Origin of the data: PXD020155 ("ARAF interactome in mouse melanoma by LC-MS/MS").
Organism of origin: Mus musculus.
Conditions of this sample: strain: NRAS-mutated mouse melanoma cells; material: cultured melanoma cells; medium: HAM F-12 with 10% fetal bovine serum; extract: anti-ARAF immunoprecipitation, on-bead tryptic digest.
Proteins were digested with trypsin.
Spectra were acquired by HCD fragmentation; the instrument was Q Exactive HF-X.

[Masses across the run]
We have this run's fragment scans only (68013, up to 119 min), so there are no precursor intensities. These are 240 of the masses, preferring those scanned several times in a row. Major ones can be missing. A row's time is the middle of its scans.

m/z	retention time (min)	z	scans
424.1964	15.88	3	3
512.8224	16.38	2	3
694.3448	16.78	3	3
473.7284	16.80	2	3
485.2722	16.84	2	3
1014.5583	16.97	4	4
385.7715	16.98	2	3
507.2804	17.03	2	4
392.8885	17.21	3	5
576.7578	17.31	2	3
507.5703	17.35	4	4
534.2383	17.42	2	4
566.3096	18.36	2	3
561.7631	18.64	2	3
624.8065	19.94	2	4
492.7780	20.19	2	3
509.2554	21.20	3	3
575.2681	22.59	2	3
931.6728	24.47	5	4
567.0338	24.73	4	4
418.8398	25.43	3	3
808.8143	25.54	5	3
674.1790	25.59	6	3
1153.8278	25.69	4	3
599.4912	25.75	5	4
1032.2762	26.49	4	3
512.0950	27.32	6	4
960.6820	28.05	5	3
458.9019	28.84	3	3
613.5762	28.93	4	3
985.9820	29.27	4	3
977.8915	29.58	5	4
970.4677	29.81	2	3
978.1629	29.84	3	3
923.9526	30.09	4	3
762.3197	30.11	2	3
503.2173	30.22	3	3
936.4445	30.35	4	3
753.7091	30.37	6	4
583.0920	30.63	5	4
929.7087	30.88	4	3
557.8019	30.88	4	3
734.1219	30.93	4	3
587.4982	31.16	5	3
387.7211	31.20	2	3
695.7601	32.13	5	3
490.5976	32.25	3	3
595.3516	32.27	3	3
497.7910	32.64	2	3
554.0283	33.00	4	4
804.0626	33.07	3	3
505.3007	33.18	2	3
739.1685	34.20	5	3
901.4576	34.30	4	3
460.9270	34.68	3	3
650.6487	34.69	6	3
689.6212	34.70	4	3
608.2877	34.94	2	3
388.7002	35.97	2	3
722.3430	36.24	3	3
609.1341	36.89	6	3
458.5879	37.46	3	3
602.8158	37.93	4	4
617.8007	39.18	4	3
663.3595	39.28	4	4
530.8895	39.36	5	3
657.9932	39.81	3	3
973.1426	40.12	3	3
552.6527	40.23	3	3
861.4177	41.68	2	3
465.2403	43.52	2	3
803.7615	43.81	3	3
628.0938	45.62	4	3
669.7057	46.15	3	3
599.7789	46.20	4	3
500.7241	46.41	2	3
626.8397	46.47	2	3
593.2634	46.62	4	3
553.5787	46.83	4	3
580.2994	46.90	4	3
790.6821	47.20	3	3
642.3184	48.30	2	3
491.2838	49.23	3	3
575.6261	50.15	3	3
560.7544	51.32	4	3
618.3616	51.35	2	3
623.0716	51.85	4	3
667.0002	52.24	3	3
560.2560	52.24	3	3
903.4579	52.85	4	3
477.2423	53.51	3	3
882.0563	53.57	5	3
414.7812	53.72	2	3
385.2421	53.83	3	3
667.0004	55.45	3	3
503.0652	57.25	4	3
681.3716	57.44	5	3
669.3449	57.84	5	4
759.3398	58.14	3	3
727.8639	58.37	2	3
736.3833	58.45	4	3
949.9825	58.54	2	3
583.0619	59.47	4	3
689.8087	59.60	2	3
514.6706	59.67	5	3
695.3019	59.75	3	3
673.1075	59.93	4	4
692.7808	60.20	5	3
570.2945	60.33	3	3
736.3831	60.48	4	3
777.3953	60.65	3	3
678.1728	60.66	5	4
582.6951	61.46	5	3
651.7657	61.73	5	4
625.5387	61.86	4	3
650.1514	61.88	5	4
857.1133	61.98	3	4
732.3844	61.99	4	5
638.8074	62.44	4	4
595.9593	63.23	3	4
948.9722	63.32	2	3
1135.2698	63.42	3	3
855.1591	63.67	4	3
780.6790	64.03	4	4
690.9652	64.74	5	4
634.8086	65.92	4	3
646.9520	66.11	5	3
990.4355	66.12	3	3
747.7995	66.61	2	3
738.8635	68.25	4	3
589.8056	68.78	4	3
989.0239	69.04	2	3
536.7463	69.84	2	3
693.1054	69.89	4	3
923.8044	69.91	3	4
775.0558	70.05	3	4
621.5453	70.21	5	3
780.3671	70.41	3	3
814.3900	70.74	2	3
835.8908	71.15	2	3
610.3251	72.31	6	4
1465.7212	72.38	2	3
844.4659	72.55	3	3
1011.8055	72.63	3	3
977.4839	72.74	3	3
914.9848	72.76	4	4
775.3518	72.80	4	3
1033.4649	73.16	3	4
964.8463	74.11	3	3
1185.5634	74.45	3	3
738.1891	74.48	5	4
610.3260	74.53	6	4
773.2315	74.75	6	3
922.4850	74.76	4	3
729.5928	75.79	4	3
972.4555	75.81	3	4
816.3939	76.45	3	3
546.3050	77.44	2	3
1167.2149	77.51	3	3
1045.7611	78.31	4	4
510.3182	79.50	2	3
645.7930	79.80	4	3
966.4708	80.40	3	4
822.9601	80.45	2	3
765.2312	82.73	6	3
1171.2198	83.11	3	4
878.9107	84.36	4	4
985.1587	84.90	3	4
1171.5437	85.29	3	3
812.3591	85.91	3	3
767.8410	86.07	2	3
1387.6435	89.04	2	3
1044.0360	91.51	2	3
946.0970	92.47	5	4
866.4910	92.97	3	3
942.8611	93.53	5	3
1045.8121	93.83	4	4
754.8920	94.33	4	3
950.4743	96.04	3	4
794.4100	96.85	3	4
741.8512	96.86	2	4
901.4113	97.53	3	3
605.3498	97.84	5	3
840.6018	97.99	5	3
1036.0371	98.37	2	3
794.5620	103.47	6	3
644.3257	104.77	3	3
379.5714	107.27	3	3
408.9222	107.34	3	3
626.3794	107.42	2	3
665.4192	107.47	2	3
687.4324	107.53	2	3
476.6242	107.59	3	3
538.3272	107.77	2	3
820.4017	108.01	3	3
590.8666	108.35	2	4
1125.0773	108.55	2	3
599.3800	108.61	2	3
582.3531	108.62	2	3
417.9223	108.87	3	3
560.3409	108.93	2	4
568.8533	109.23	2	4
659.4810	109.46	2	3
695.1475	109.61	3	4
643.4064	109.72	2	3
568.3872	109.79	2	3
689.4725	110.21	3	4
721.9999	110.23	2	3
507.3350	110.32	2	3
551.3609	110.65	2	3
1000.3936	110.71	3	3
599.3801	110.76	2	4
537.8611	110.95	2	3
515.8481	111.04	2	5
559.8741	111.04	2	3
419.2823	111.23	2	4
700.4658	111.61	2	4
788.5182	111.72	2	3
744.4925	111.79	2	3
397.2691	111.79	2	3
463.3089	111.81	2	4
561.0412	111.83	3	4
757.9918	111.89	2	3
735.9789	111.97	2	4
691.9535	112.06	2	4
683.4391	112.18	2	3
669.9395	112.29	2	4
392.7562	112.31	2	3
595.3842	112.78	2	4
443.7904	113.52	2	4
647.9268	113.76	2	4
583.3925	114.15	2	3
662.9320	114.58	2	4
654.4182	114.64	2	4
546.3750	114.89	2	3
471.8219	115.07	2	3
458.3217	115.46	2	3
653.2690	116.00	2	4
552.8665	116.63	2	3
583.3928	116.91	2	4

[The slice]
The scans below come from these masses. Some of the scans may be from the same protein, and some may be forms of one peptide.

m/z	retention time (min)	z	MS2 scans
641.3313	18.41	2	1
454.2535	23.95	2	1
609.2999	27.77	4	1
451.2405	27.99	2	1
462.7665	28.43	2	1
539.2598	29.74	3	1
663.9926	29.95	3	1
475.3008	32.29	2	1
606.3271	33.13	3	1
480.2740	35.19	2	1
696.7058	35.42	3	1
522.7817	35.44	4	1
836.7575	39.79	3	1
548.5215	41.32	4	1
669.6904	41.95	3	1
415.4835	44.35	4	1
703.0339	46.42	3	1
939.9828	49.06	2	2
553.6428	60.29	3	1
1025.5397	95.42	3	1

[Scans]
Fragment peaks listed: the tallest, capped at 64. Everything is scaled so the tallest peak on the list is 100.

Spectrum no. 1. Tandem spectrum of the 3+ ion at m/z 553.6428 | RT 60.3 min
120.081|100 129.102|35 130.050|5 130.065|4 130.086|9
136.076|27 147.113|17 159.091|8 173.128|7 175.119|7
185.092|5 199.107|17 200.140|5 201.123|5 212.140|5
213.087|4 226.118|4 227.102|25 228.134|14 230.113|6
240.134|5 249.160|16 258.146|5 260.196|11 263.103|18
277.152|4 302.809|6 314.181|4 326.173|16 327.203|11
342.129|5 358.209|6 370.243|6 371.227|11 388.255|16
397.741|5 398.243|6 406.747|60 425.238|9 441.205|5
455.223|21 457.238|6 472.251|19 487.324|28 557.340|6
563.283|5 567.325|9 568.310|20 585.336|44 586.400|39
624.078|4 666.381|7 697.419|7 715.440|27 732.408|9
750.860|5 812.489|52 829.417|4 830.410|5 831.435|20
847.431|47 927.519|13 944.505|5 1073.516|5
Possible identities:
* KTQNLFDPEVVQIK (99%)
Labelled peaks: F immonium = 120.081 | y1-H2O = 129.102 | y1-NH3 = 130.086 | y1 = 147.113 | int(DP-CO) = 185.092 | int(PE-CO) = 199.107 | int(NL-CO) = 200.140 | b2-H2O = 212.140 | int(DP) = 213.087 | int(PE) = 227.102 | int(NL) = 228.134 | int(TQ) = 230.113 | y2 = 260.196 | int(FD) = 263.103 | int(PEV) = 326.173 | int(VVQ) = 327.203 | int(DPE) = 342.129 | b3 = 358.209 | y3-H2O = 370.243 | y3-NH3 = 371.227 | y3 = 388.255 | y7-H2O²⁺ = 397.741 | y7²⁺ = 406.747 | int(PEVV) = 425.238 | b4-NH3 = 455.223 | int(TQNL) = 457.238 | b4 = 472.251 | y4 = 487.324 | a5 = 557.340 | b5-H2O = 567.325 | b5-NH3 = 568.310 | b5 = 585.336 | int(PEVVQI) = 666.381 | y6-H2O = 697.419 | y6 = 715.440 | b6 = 732.408 | y7 = 812.489 | b7-H2O = 829.417 | b7-NH3 = 830.410 | b7 = 847.431 | y8 = 927.519 | b9 = 1073.516

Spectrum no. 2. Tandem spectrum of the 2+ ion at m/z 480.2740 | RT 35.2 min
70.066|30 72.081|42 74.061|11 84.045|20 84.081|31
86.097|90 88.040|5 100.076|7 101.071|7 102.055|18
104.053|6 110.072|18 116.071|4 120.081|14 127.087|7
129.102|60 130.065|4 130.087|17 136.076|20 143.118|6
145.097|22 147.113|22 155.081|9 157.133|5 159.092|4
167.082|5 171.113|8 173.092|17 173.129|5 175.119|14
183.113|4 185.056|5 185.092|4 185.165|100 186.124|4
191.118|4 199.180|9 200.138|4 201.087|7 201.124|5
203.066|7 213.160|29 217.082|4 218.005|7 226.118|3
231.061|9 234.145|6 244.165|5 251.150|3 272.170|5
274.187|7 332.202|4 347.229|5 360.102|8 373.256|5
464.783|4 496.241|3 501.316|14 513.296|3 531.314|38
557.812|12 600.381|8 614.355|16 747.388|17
Possible identities:
* VITDPSLSK (99%)
Labelled peaks: P immonium = 70.066 | V immonium = 72.081 | T immonium = 74.061 | K-NH3 immonium = 84.081 | L/I immonium = 86.097 | D immonium = 88.040 | y1-H2O = 129.102 | y1-NH3 = 130.087 | y1 = 147.113 | int(PS-H2O) = 167.082 | int(SL-CO) = 173.129 | int(SL-H2O) = 183.113 | int(PS) = 185.092 | a2 = 185.165 | int(SL) = 201.124 | b2 = 213.160 | int(TD) = 217.082 | y2 = 234.145 | y3 = 347.229 | y5 = 531.314 | y7 = 747.388

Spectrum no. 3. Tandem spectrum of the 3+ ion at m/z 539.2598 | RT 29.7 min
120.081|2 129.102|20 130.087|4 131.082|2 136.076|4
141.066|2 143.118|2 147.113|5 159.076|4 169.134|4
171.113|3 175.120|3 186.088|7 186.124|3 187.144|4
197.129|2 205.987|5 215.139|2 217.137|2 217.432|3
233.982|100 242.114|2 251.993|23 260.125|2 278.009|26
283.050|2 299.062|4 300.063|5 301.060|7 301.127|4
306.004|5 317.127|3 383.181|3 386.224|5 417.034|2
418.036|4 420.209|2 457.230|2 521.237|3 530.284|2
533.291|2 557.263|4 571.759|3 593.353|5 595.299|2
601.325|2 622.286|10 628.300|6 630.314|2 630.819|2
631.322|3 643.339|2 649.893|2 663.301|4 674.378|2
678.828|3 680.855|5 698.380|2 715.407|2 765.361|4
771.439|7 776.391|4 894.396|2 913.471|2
Possible identities:
* TGTITTFEHAHNMR (99%)
Labelled peaks: F immonium = 120.081 | a2 = 131.082 | b2-H2O = 141.066 | b2 = 159.076 | y1 = 175.120 | b3-H2O = 242.114 | b3 = 260.125 | y6²⁺ = 383.181 | y3 = 420.209 | y8²⁺ = 521.237 | y4 = 557.263 | y9²⁺ = 571.759 | y10²⁺ = 622.286 | y5 = 628.300 | y11²⁺ = 678.828 | y6 = 765.361 | y7 = 894.396

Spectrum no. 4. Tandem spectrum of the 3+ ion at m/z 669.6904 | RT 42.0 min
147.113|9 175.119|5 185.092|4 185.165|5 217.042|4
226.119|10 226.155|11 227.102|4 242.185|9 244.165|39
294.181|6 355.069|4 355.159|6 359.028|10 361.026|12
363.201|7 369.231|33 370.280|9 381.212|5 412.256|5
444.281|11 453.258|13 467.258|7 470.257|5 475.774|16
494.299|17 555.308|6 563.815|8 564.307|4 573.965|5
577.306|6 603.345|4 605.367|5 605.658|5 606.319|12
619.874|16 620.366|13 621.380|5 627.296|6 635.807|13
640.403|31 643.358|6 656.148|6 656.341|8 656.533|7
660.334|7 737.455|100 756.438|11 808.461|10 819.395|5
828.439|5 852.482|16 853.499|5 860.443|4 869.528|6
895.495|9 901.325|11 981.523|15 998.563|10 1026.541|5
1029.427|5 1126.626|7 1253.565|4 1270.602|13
Possible identities:
* KLKPQENGMEDPPVSLPK (99%)
Labelled peaks: y1 = 147.113 | int(PQ) = 226.119 | y2-H2O = 226.155 | b2 = 242.185 | y2 = 244.165 | int(PPV) = 294.181 | int(PQE) = 355.159 | y7²⁺ = 369.231 | b3 = 370.280 | int(PPVS) = 381.212 | y4 = 444.281 | int(PPVSL) = 494.299 | b11-NH3²⁺ = 627.296 | b11²⁺ = 635.807 | y6 = 640.403 | y7 = 737.455 | y15²⁺ = 819.395 | y8 = 852.482 | b8 = 895.495 | y9 = 981.523 | b9 = 1026.541 | b11 = 1270.602
Probable second peptide in the scan: VLQEILEKNPR (2+, m/z 669.89): y1 = 175.119 | b4 = 470.257 | y6 = 756.438 | y8 = 998.563 | y9 = 1126.626

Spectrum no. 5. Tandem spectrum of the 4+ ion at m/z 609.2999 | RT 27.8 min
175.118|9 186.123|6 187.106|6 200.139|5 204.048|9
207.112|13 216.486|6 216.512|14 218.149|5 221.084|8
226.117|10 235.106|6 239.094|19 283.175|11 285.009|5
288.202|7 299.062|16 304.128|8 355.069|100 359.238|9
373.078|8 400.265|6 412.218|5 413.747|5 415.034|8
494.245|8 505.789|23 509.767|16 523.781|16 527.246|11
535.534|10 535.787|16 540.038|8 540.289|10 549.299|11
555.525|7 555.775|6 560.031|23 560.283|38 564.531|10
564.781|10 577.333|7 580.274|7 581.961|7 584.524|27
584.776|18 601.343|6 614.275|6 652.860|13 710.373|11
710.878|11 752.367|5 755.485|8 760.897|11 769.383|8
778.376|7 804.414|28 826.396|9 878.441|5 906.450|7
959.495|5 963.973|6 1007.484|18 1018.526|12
Possible identities:
* FSSVSDGFSTDSTSHHGGKIPRK (90%)
Labelled peaks: a2 = 207.112 | b2 = 235.106 | b3-H2O = 304.128 | y3 = 400.265 | y12²⁺ = 652.860 | y13²⁺ = 710.373 | y13²⁺ isotope = 710.878 | y7 = 755.485 | y14²⁺ = 760.897 | y15²⁺ = 804.414 | y17²⁺ = 906.450 | y18²⁺ = 963.973 | y19²⁺ = 1007.484

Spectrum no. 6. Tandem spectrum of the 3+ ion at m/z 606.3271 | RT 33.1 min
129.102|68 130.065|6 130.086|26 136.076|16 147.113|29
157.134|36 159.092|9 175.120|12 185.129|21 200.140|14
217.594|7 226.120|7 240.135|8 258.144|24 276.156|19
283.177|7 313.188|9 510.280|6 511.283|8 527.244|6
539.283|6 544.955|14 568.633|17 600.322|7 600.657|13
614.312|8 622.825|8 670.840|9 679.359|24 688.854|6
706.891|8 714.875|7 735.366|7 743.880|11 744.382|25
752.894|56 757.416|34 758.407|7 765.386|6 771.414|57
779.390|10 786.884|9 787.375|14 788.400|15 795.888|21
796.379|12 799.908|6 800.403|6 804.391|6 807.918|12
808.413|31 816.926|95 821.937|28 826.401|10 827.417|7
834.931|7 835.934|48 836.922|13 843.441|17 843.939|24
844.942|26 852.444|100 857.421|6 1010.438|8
Possible identities:
* LAQFIGNRRELNEEK (99%)
Labelled peaks: y1-H2O = 129.102 | y1-NH3 = 130.086 | y1 = 147.113 | a2 = 157.134 | b2 = 185.129 | y2-H2O = 258.144 | y2 = 276.156 | b3 = 313.188 | y13³⁺ = 544.955 | y14³⁺ = 568.633 | precursor-H2O³⁺ = 600.322 | precursor-NH3³⁺ = 600.657 | y5-H2O = 614.312 | y10²⁺ = 622.825 | y11²⁺ = 679.359 | b12²⁺ = 706.891 | y12-NH3²⁺ = 744.382 | y12²⁺ = 752.894 | b13²⁺ = 771.414 | y13-H2O²⁺ = 807.918 | y13-NH3²⁺ = 808.413 | y13²⁺ = 816.926 | b14-NH3²⁺ = 827.417 | b14²⁺ = 835.934 | y14-H2O²⁺ = 843.441 | y14-NH3²⁺ = 843.939 | y14²⁺ = 852.444

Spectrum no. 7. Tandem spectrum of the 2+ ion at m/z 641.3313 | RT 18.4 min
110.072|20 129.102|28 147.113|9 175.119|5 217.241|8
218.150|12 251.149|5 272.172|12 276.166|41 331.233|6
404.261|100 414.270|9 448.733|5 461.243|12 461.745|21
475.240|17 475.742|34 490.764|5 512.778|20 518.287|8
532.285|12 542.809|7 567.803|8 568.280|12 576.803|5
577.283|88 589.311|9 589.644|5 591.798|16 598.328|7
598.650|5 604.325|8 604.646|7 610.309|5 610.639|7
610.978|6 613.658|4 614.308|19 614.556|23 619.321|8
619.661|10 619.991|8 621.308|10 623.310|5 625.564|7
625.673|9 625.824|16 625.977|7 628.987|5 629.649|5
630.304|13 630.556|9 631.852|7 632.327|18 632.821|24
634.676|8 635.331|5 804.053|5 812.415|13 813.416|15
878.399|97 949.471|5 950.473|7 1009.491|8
Possible identities:
* AGETRFTDTRK (85%)
* something unlisted (15%)
Labelled peaks: y1-H2O = 129.102 | y1 = 147.113 | y3 = 404.261 | y8²⁺ = 512.778 | b10²⁺ = 568.280 | precursor-H2O²⁺ = 632.327 | precursor-NH3²⁺ = 632.821 | b8 = 878.399

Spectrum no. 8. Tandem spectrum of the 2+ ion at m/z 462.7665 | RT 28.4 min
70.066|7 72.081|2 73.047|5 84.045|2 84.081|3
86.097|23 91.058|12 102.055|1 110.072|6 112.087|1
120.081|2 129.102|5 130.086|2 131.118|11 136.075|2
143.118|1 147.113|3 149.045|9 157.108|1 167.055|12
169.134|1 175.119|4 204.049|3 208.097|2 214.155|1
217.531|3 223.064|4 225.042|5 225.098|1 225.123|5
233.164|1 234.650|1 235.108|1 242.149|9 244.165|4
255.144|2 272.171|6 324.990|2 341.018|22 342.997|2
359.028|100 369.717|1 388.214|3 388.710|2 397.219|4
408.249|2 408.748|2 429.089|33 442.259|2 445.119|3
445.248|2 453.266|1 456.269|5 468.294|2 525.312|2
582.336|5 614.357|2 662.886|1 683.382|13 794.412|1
Possible identities:
* LQTGGPVPR (99%)
Labelled peaks: P immonium = 70.066 | V immonium = 72.081 | Q-NH3 immonium = 84.045 | L/I immonium = 86.097 | R-NH3 immonium = 112.087 | y1-H2O = 157.108 | y1 = 175.119 | a2 = 214.155 | b2-NH3 = 225.123 | y4²⁺ = 234.650 | b2 = 242.149 | y2-NH3 = 255.144 | y2 = 272.171 | y8-H2O²⁺ = 397.219 | y4 = 468.294 | y5 = 525.312 | y6 = 582.336 | y7 = 683.382 | y8-NH3 = 794.412

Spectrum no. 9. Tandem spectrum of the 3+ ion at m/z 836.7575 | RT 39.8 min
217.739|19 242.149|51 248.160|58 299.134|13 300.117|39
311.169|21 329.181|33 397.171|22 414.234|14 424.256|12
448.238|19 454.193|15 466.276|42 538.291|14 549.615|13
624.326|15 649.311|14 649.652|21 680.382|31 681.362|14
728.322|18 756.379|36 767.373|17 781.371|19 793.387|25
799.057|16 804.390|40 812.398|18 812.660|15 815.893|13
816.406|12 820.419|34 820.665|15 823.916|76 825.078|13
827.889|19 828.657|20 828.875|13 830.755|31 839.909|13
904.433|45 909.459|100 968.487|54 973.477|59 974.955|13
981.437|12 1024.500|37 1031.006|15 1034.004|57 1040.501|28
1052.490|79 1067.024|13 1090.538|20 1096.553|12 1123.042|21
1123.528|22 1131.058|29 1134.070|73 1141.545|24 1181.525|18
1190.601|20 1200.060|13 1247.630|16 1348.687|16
Possible identities:
* LQSLMKENSTATEIRQTEAETK (90%)
Labelled peaks: b2 = 242.149 | y2 = 248.160 | b3-H2O = 311.169 | b3 = 329.181 | b4-H2O = 424.256 | y4 = 448.238 | y9²⁺ = 538.291 | y20³⁺ = 756.379 | y21³⁺ = 799.057 | precursor-H2O³⁺ = 830.755 | y15²⁺ = 839.909 | y16²⁺ = 904.433 | y17²⁺ = 968.487 | b18²⁺ = 1031.006 | y18²⁺ = 1034.004 | y19²⁺ = 1090.538 | b20²⁺ = 1131.058 | y20²⁺ = 1134.070

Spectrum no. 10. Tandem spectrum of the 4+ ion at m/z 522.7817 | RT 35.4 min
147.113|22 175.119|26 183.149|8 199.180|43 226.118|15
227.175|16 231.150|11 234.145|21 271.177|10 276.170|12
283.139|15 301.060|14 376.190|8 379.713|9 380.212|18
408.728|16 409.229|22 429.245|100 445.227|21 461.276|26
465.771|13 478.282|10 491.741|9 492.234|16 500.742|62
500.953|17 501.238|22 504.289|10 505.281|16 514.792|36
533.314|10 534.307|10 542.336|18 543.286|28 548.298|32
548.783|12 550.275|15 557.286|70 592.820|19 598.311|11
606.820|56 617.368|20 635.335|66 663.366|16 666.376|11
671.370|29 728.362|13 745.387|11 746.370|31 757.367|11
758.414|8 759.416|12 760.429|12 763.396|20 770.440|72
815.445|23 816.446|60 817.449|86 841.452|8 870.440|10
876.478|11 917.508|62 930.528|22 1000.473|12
Possible identities:
* DKGTGREQQIVIQSSGGLSK (99%)
Labelled peaks: y1 = 147.113 | b2-H2O = 226.118 | y2 = 234.145 | b3-H2O = 283.139 | y5 = 461.276 | b9-H2O²⁺ = 491.741 | b9-NH3²⁺ = 492.234 | b9²⁺ = 500.742 | b15³⁺ = 543.286 | y6 = 548.298 | b10²⁺ = 557.286 | b11-NH3²⁺ = 598.311 | b11²⁺ = 606.820 | y7 = 635.335 | b12²⁺ = 663.366 | y8-H2O = 745.387 | y8-NH3 = 746.370 | y8 = 763.396 | y15²⁺ = 815.445 | y9 = 876.478 | b9 = 1000.473
Probable second peptide in the scan: KFVEIPGQK (2+, m/z 523.31): b2 = 276.170 | y4 = 429.245 | b5 = 617.368 | y6 = 671.370 | y7 = 770.440 | y8 = 917.508

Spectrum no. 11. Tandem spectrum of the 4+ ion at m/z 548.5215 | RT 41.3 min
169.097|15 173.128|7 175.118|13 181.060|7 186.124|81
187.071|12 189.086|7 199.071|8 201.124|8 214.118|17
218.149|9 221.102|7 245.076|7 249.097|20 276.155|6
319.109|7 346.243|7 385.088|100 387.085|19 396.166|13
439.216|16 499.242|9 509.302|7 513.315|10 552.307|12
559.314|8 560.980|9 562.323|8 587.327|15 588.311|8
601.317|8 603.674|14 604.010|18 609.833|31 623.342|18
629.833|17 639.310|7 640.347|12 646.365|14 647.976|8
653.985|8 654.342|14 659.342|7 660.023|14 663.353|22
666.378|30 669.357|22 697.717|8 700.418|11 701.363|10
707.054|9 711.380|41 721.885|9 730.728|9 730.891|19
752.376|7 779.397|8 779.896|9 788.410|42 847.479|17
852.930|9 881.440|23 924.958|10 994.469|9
Possible identities:
* NVESGEDELTSRLDHYKAK (99%)
Labelled peaks: a2 = 186.124 | y2-NH3 = 201.124 | b2 = 214.118 | y2 = 218.149 | y3 = 346.243 | y4 = 509.302 | y9²⁺ = 559.314 | y10-NH3²⁺ = 601.317 | y10²⁺ = 609.833 | y5 = 646.365 | y11²⁺ = 666.378 | y12-H2O²⁺ = 721.885 | y12²⁺ = 730.891 | y13-H2O²⁺ = 779.397 | y13-NH3²⁺ = 779.896 | y13²⁺ = 788.410 | y14²⁺ = 852.930 | y15²⁺ = 881.440 | y16²⁺ = 924.958

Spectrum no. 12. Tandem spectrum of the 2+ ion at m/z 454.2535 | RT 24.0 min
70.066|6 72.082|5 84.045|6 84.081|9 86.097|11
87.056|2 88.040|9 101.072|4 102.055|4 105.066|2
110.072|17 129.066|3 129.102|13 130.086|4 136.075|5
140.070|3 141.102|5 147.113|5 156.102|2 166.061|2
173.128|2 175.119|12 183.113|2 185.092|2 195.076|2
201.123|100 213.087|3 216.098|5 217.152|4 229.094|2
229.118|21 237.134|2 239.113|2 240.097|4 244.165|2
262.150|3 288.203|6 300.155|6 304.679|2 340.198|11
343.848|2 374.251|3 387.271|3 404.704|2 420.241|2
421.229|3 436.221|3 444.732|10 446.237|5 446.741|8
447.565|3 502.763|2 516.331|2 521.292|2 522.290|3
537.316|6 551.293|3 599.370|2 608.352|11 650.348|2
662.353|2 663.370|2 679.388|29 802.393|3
Possible identities:
* DIAAYRAK (99%)
Labelled peaks: K-NH3 immonium = 84.081 | L/I immonium = 86.097 | a1 = 88.040 | y1-H2O = 129.102 | y1-NH3 = 130.086 | Y immonium = 136.075 | y1 = 147.113 | a2 = 201.123 | b2 = 229.118 | b3 = 300.155 | y5²⁺ = 304.679 | y6²⁺ = 340.198 | y3 = 374.251 | y4 = 537.316 | y5 = 608.352 | y6 = 679.388

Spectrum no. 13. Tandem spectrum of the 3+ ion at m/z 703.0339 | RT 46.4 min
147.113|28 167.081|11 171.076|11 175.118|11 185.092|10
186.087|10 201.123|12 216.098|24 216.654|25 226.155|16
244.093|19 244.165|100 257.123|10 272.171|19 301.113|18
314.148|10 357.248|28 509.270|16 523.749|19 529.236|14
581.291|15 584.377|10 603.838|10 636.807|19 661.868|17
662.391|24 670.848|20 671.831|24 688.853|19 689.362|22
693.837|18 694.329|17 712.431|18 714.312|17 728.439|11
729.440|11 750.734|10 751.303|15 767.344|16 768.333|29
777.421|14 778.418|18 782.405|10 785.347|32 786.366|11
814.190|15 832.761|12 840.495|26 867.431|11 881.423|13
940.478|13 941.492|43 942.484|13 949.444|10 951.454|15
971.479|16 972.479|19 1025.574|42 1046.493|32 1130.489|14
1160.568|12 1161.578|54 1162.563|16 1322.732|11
Possible identities:
* NTGQQGQAPSLGQQQQVLPK (99%)
Labelled peaks: y1 = 147.113 | b2 = 216.098 | y2-H2O = 226.155 | y2 = 244.165 | int(GQA) = 257.123 | int(GQQ) = 314.148 | y3 = 357.248 | b5 = 529.236 | y5 = 584.377 | y12²⁺ = 661.868 | y6 = 712.431 | b7 = 714.312 | b8-H2O = 767.344 | b8-NH3 = 768.333 | b8 = 785.347 | y7 = 840.495 | y9 = 1025.574 | y12 = 1322.732

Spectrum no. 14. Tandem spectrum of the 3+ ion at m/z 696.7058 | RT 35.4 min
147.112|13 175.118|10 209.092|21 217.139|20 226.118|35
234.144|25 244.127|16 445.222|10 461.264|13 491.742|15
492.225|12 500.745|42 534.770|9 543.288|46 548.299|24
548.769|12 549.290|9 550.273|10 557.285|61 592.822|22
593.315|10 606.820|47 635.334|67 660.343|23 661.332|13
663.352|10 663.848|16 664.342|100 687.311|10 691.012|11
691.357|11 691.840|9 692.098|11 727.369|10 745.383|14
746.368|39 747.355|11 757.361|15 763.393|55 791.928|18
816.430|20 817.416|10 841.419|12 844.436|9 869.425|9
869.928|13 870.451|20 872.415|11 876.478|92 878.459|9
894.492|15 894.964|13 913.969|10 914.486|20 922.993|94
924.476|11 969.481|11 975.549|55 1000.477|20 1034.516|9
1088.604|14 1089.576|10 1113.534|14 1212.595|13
Same neutral mass as scan 10, in a different charge state and at about the same time. Recurring here: that scan's b12²⁺, y1, y2, y5, y6, y7, y8 and y9.
Possible identities:
* DKGTGREQQIVIQSSGGLSK (99%)
Labelled peaks: y1 = 147.112 | b2-H2O = 226.118 | y2 = 234.144 | b2 = 244.127 | y5 = 461.264 | b9-H2O²⁺ = 491.742 | b9-NH3²⁺ = 492.225 | b9²⁺ = 500.745 | y6 = 548.299 | b10-NH3²⁺ = 548.769 | b10²⁺ = 557.285 | b11²⁺ = 606.820 | y7 = 635.334 | b12²⁺ = 663.352 | y8-H2O = 745.383 | y8-NH3 = 746.368 | y8 = 763.393 | b8 = 872.415 | y9 = 876.478 | y17²⁺ = 894.492 | y18-NH3²⁺ = 914.486 | y18²⁺ = 922.993 | y10 = 975.549 | b9 = 1000.477

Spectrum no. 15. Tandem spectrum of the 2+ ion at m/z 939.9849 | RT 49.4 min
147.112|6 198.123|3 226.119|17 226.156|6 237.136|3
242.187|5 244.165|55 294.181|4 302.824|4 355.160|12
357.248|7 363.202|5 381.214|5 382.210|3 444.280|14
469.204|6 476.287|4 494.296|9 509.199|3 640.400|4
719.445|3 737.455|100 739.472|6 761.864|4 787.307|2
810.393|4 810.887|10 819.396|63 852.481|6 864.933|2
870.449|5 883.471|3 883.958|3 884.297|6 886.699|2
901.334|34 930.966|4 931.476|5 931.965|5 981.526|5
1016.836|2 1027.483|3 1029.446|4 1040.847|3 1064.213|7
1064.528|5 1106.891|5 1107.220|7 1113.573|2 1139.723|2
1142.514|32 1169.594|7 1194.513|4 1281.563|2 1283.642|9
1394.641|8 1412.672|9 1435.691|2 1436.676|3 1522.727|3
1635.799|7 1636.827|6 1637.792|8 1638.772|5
Against scan 4, this peptide measures about 128.09 Da lighter. Shared peaks include scan 4's y1, y2, y4, y6, y7, y8, y9 and y15²⁺. Shifted by that mass: that scan's b3 to 242.187 (b2 here), b11 to 1142.514 (b10 here).
Possible identities:
* LKPQENGMEDPPVSLPK (99%)
Labelled peaks: y1 = 147.112 | int(PQ-CO) = 198.123 | int(PQ) = 226.119 | y2-H2O = 226.156 | b2 = 242.187 | y2 = 244.165 | int(PPV) = 294.181 | int(PQE) = 355.160 | y3 = 357.248 | int(PPVS) = 381.214 | y4 = 444.280 | int(PQEN) = 469.204 | int(PPVSL) = 494.296 | y6 = 640.400 | y7-H2O = 719.445 | y7 = 737.455 | b14²⁺ = 761.864 | y15-H2O²⁺ = 810.393 | y15-NH3²⁺ = 810.887 | y15²⁺ = 819.396 | y8 = 852.481 | precursor-NH3²⁺ = 931.476 | y9 = 981.526 | b9 = 1027.483 | b10 = 1142.514 | y11 = 1169.594 | y12 = 1283.642 | y13 = 1412.672 | b13 = 1435.691 | b14 = 1522.727 | b15 = 1635.799 | y15 = 1637.792

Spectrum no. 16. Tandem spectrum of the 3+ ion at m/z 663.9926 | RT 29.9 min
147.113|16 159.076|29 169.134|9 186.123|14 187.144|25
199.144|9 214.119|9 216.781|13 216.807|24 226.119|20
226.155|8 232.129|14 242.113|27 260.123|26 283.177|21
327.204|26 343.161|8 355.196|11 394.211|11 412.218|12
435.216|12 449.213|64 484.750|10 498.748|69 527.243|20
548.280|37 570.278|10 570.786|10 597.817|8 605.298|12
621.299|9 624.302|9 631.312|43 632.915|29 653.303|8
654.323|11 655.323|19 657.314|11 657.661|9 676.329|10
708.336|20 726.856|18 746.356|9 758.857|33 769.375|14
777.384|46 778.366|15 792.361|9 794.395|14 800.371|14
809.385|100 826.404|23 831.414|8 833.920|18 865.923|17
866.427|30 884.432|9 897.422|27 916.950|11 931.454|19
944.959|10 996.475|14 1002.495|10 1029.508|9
Compared with scan 3, this peptide measures about 374.20 Da heavier. Recurring here: scan 3's b2 and b3. Moved by the same mass, divided by the ion's charge: that scan's y3 to 794.395 (y6 here), y4 to 931.454 (y7 here), y5 to 1002.495 (y8 here), y6²⁺ to 570.278 (y9²⁺ here), y8²⁺ to 708.336 (y11²⁺ here).
Possible identities:
* TGTITTFEHAHNMRVM[Oxidation]K (55%)
* TGTITTFEHAHNM[Oxidation]RVMK (40%)
Labelled peaks for the first candidate: y1 = 147.113 | b2 = 159.076 | a3 = 232.129 | b3-H2O = 242.113 | b3 = 260.123 | b4-H2O = 355.196 | y9²⁺ = 570.278 | y11²⁺ = 708.336 | y12-CH4SO²⁺ = 726.856 | y12²⁺ = 758.857 | y13-CH4SO²⁺ = 777.384 | y6 = 794.395 | y13-H2O²⁺ = 800.371 | y13²⁺ = 809.385 | y14-CH4SO²⁺ = 833.920 | y14²⁺ = 865.923 | y14²⁺ isotope = 866.427 | y7 = 931.454 | y16²⁺ = 944.959 | y8 = 1002.495

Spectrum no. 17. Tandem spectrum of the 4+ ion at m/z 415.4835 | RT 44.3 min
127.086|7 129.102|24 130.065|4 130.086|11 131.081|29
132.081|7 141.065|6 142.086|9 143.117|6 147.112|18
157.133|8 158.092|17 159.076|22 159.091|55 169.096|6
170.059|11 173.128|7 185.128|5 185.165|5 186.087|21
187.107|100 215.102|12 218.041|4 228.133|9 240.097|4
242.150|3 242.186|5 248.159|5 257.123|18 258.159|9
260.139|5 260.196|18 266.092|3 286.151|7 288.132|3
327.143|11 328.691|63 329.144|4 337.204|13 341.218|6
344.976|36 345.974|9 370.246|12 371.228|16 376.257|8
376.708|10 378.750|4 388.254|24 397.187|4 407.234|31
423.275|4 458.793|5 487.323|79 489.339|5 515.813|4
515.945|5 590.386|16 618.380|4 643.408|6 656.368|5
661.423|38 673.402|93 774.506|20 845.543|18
The same neutral mass as scan 1, at another charge, but 16 min earlier. The peaks in common include that scan's y1, y2, y3 and y4.
Possible identities:
* KTQNLFDPEVVQIK (90%)
Labelled peaks: y1-H2O = 129.102 | y1-NH3 = 130.086 | y1 = 147.112 | y2-H2O = 242.186 | y2 = 260.196 | y3-H2O = 370.246 | y3-NH3 = 371.228 | y3 = 388.254 | y4 = 487.323

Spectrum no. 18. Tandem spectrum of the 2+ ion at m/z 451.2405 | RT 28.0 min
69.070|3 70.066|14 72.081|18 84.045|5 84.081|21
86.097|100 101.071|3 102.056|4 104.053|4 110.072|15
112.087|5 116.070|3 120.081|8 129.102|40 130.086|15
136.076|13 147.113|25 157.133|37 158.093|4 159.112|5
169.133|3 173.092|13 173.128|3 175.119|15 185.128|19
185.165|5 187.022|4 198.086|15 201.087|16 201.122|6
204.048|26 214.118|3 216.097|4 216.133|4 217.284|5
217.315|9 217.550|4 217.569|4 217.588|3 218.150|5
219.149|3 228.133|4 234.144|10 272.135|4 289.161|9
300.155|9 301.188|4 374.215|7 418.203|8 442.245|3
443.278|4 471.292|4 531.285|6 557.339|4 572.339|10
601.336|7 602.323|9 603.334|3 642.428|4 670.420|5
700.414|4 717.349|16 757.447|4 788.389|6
Possible identities:
* IADAIENR (99%)
Labelled peaks: E-H2O immonium = 84.045 | L/I immonium = 86.097 | E immonium = 102.056 | R-NH3 immonium = 112.087 | a2 = 157.133 | y1-NH3 = 158.093 | y1 = 175.119 | b2 = 185.128 | y2-NH3 = 272.135 | y2 = 289.161 | b3 = 300.155 | y3 = 418.203 | y4 = 531.285 | y5 = 602.323 | y6 = 717.349 | y7 = 788.389

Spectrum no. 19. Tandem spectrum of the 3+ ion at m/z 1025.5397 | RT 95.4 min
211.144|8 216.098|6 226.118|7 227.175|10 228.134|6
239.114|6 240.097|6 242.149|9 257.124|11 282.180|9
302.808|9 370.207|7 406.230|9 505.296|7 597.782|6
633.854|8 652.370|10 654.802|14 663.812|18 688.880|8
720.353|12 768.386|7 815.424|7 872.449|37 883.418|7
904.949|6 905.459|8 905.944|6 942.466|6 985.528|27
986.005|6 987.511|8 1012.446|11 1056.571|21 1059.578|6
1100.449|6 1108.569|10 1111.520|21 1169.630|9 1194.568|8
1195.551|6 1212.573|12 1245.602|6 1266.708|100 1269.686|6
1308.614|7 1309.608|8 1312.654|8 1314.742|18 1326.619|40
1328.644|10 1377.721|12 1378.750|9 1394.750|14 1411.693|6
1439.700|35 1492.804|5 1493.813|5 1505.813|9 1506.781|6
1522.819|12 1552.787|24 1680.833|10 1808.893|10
Possible identities:
* LLSTESHDEVTNILQQPLALGYFVSTAK (99%)
Labelled peaks: int(PL) = 211.144 | int(TN) = 216.098 | int(QP) = 226.118 | b2 = 227.175 | int(NI) = 228.134 | int(LQ) = 242.149 | int(QQ) = 257.124 | int(PLA) = 282.180 | int(LQQ) = 370.207 | y4 = 406.230 | y5 = 505.296 | b11-H2O²⁺ = 597.782 | y12²⁺ = 633.854 | y6 = 652.370 | b12-H2O²⁺ = 654.802 | b12²⁺ = 663.812 | y13-H2O²⁺ = 688.880 | b13²⁺ = 720.353 | b7 = 768.386 | y7 = 815.424 | y8 = 872.449 | b8 = 883.418 | b16²⁺ = 904.949 | b16²⁺ isotope = 905.459 | y9 = 985.528 | b9 = 1012.446 | y10 = 1056.571 | b10 = 1111.520 | b11-H2O = 1194.568 | b11 = 1212.573 | y12 = 1266.708 | b12-H2O = 1308.614 | b12-NH3 = 1309.608 | b12 = 1326.619 | y13-NH3 = 1377.721 | y13 = 1394.750 | b13 = 1439.700 | y14-NH3 = 1505.813 | y14 = 1522.819 | b14 = 1552.787 | b15 = 1680.833 | b16 = 1808.893

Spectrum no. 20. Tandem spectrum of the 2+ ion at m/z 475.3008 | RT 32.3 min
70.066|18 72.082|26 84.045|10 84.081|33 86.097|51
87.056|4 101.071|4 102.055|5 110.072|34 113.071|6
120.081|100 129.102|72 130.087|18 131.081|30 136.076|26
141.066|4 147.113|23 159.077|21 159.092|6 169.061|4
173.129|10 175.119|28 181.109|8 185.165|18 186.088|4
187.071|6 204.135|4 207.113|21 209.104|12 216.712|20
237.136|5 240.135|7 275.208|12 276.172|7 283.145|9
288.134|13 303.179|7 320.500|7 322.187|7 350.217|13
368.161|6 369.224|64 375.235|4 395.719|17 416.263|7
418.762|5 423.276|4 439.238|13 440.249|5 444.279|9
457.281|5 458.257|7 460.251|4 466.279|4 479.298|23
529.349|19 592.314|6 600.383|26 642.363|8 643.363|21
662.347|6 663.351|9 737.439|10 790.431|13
Possible identities:
* IVHALLAGR (99%)
Labelled peaks: V immonium = 72.082 | L/I immonium = 86.097 | H immonium = 110.072 | y1 = 175.119 | a2 = 185.165 | y3 = 303.179 | int(HAL) = 322.187 | b3 = 350.217 | y7²⁺ = 369.224 | y4 = 416.263 | y8²⁺ = 418.762 | y5 = 529.349 | y6 = 600.383 | y7 = 737.439

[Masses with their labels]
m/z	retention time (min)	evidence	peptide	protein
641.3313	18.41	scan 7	AGETRFTDTRK	Eef2
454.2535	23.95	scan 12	DIAAYRAK	Hmgb1 (or a close relative)
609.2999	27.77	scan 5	FSSVSDGFSTDSTSHHGGKIPRK	Med13
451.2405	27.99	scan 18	IADAIENR	Gnl3l
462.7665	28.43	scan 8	LQTGGPVPR	Mbip
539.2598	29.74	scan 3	TGTITTFEHAHNMR	Eef2
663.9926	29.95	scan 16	TGTITTFEHAHNMRVM[Oxidation]K (site uncertain)	Eef2
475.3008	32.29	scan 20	IVHALLAGR	Nav1
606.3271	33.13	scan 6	LAQFIGNRRELNEEK	Nop56
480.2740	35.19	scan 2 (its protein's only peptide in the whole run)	VITDPSLSK	Birc6 (rests on one peptide)
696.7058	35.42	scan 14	DKGTGREQQIVIQSSGGLSK	Hspa9
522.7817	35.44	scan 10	DKGTGREQQIVIQSSGGLSK	Hspa9
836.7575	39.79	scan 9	LQSLMKENSTATEIRQTEAETK	Mbip
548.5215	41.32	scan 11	NVESGEDELTSRLDHYKAK	Pgam5
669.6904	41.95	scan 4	KLKPQENGMEDPPVSLPK	Nop56
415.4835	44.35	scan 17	KTQNLFDPEVVQIK	Mbip
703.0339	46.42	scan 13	NTGQQGQAPSLGQQQQVLPK	Med13
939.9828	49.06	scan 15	LKPQENGMEDPPVSLPK	Nop56
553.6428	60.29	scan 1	KTQNLFDPEVVQIK	Mbip
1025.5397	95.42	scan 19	LLSTESHDEVTNILQQPLALGYFVSTAK	Med13

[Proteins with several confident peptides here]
- Scans 1, 8, 9 and 17: 3 peptides of MAP3K12-binding inhibitory protein 1 (Mbip, Q99LQ1). These scans cover residues 89-110, 138-151 and 259-267 of its 341 residues.
- Scans 3, 7 and 16: 3 peptides of Elongation factor 2 (Eef2, P58252). These scans cover residues 51-61 and 482-498 of its 858 residues.
- Scans 4, 6 and 15: 3 peptides of Nucleolar protein 56 (Nop56, Q9D6Z1). These scans cover residues 213-227 and 483-500 of its 580 residues.
- Scans 5, 13 and 19: 3 peptides of Mediator of RNA polymerase II transcription subunit 13 (Med13, Q5SWW4). These scans cover residues 348-370, 436-455 and 2043-2070 of its 2171 residues.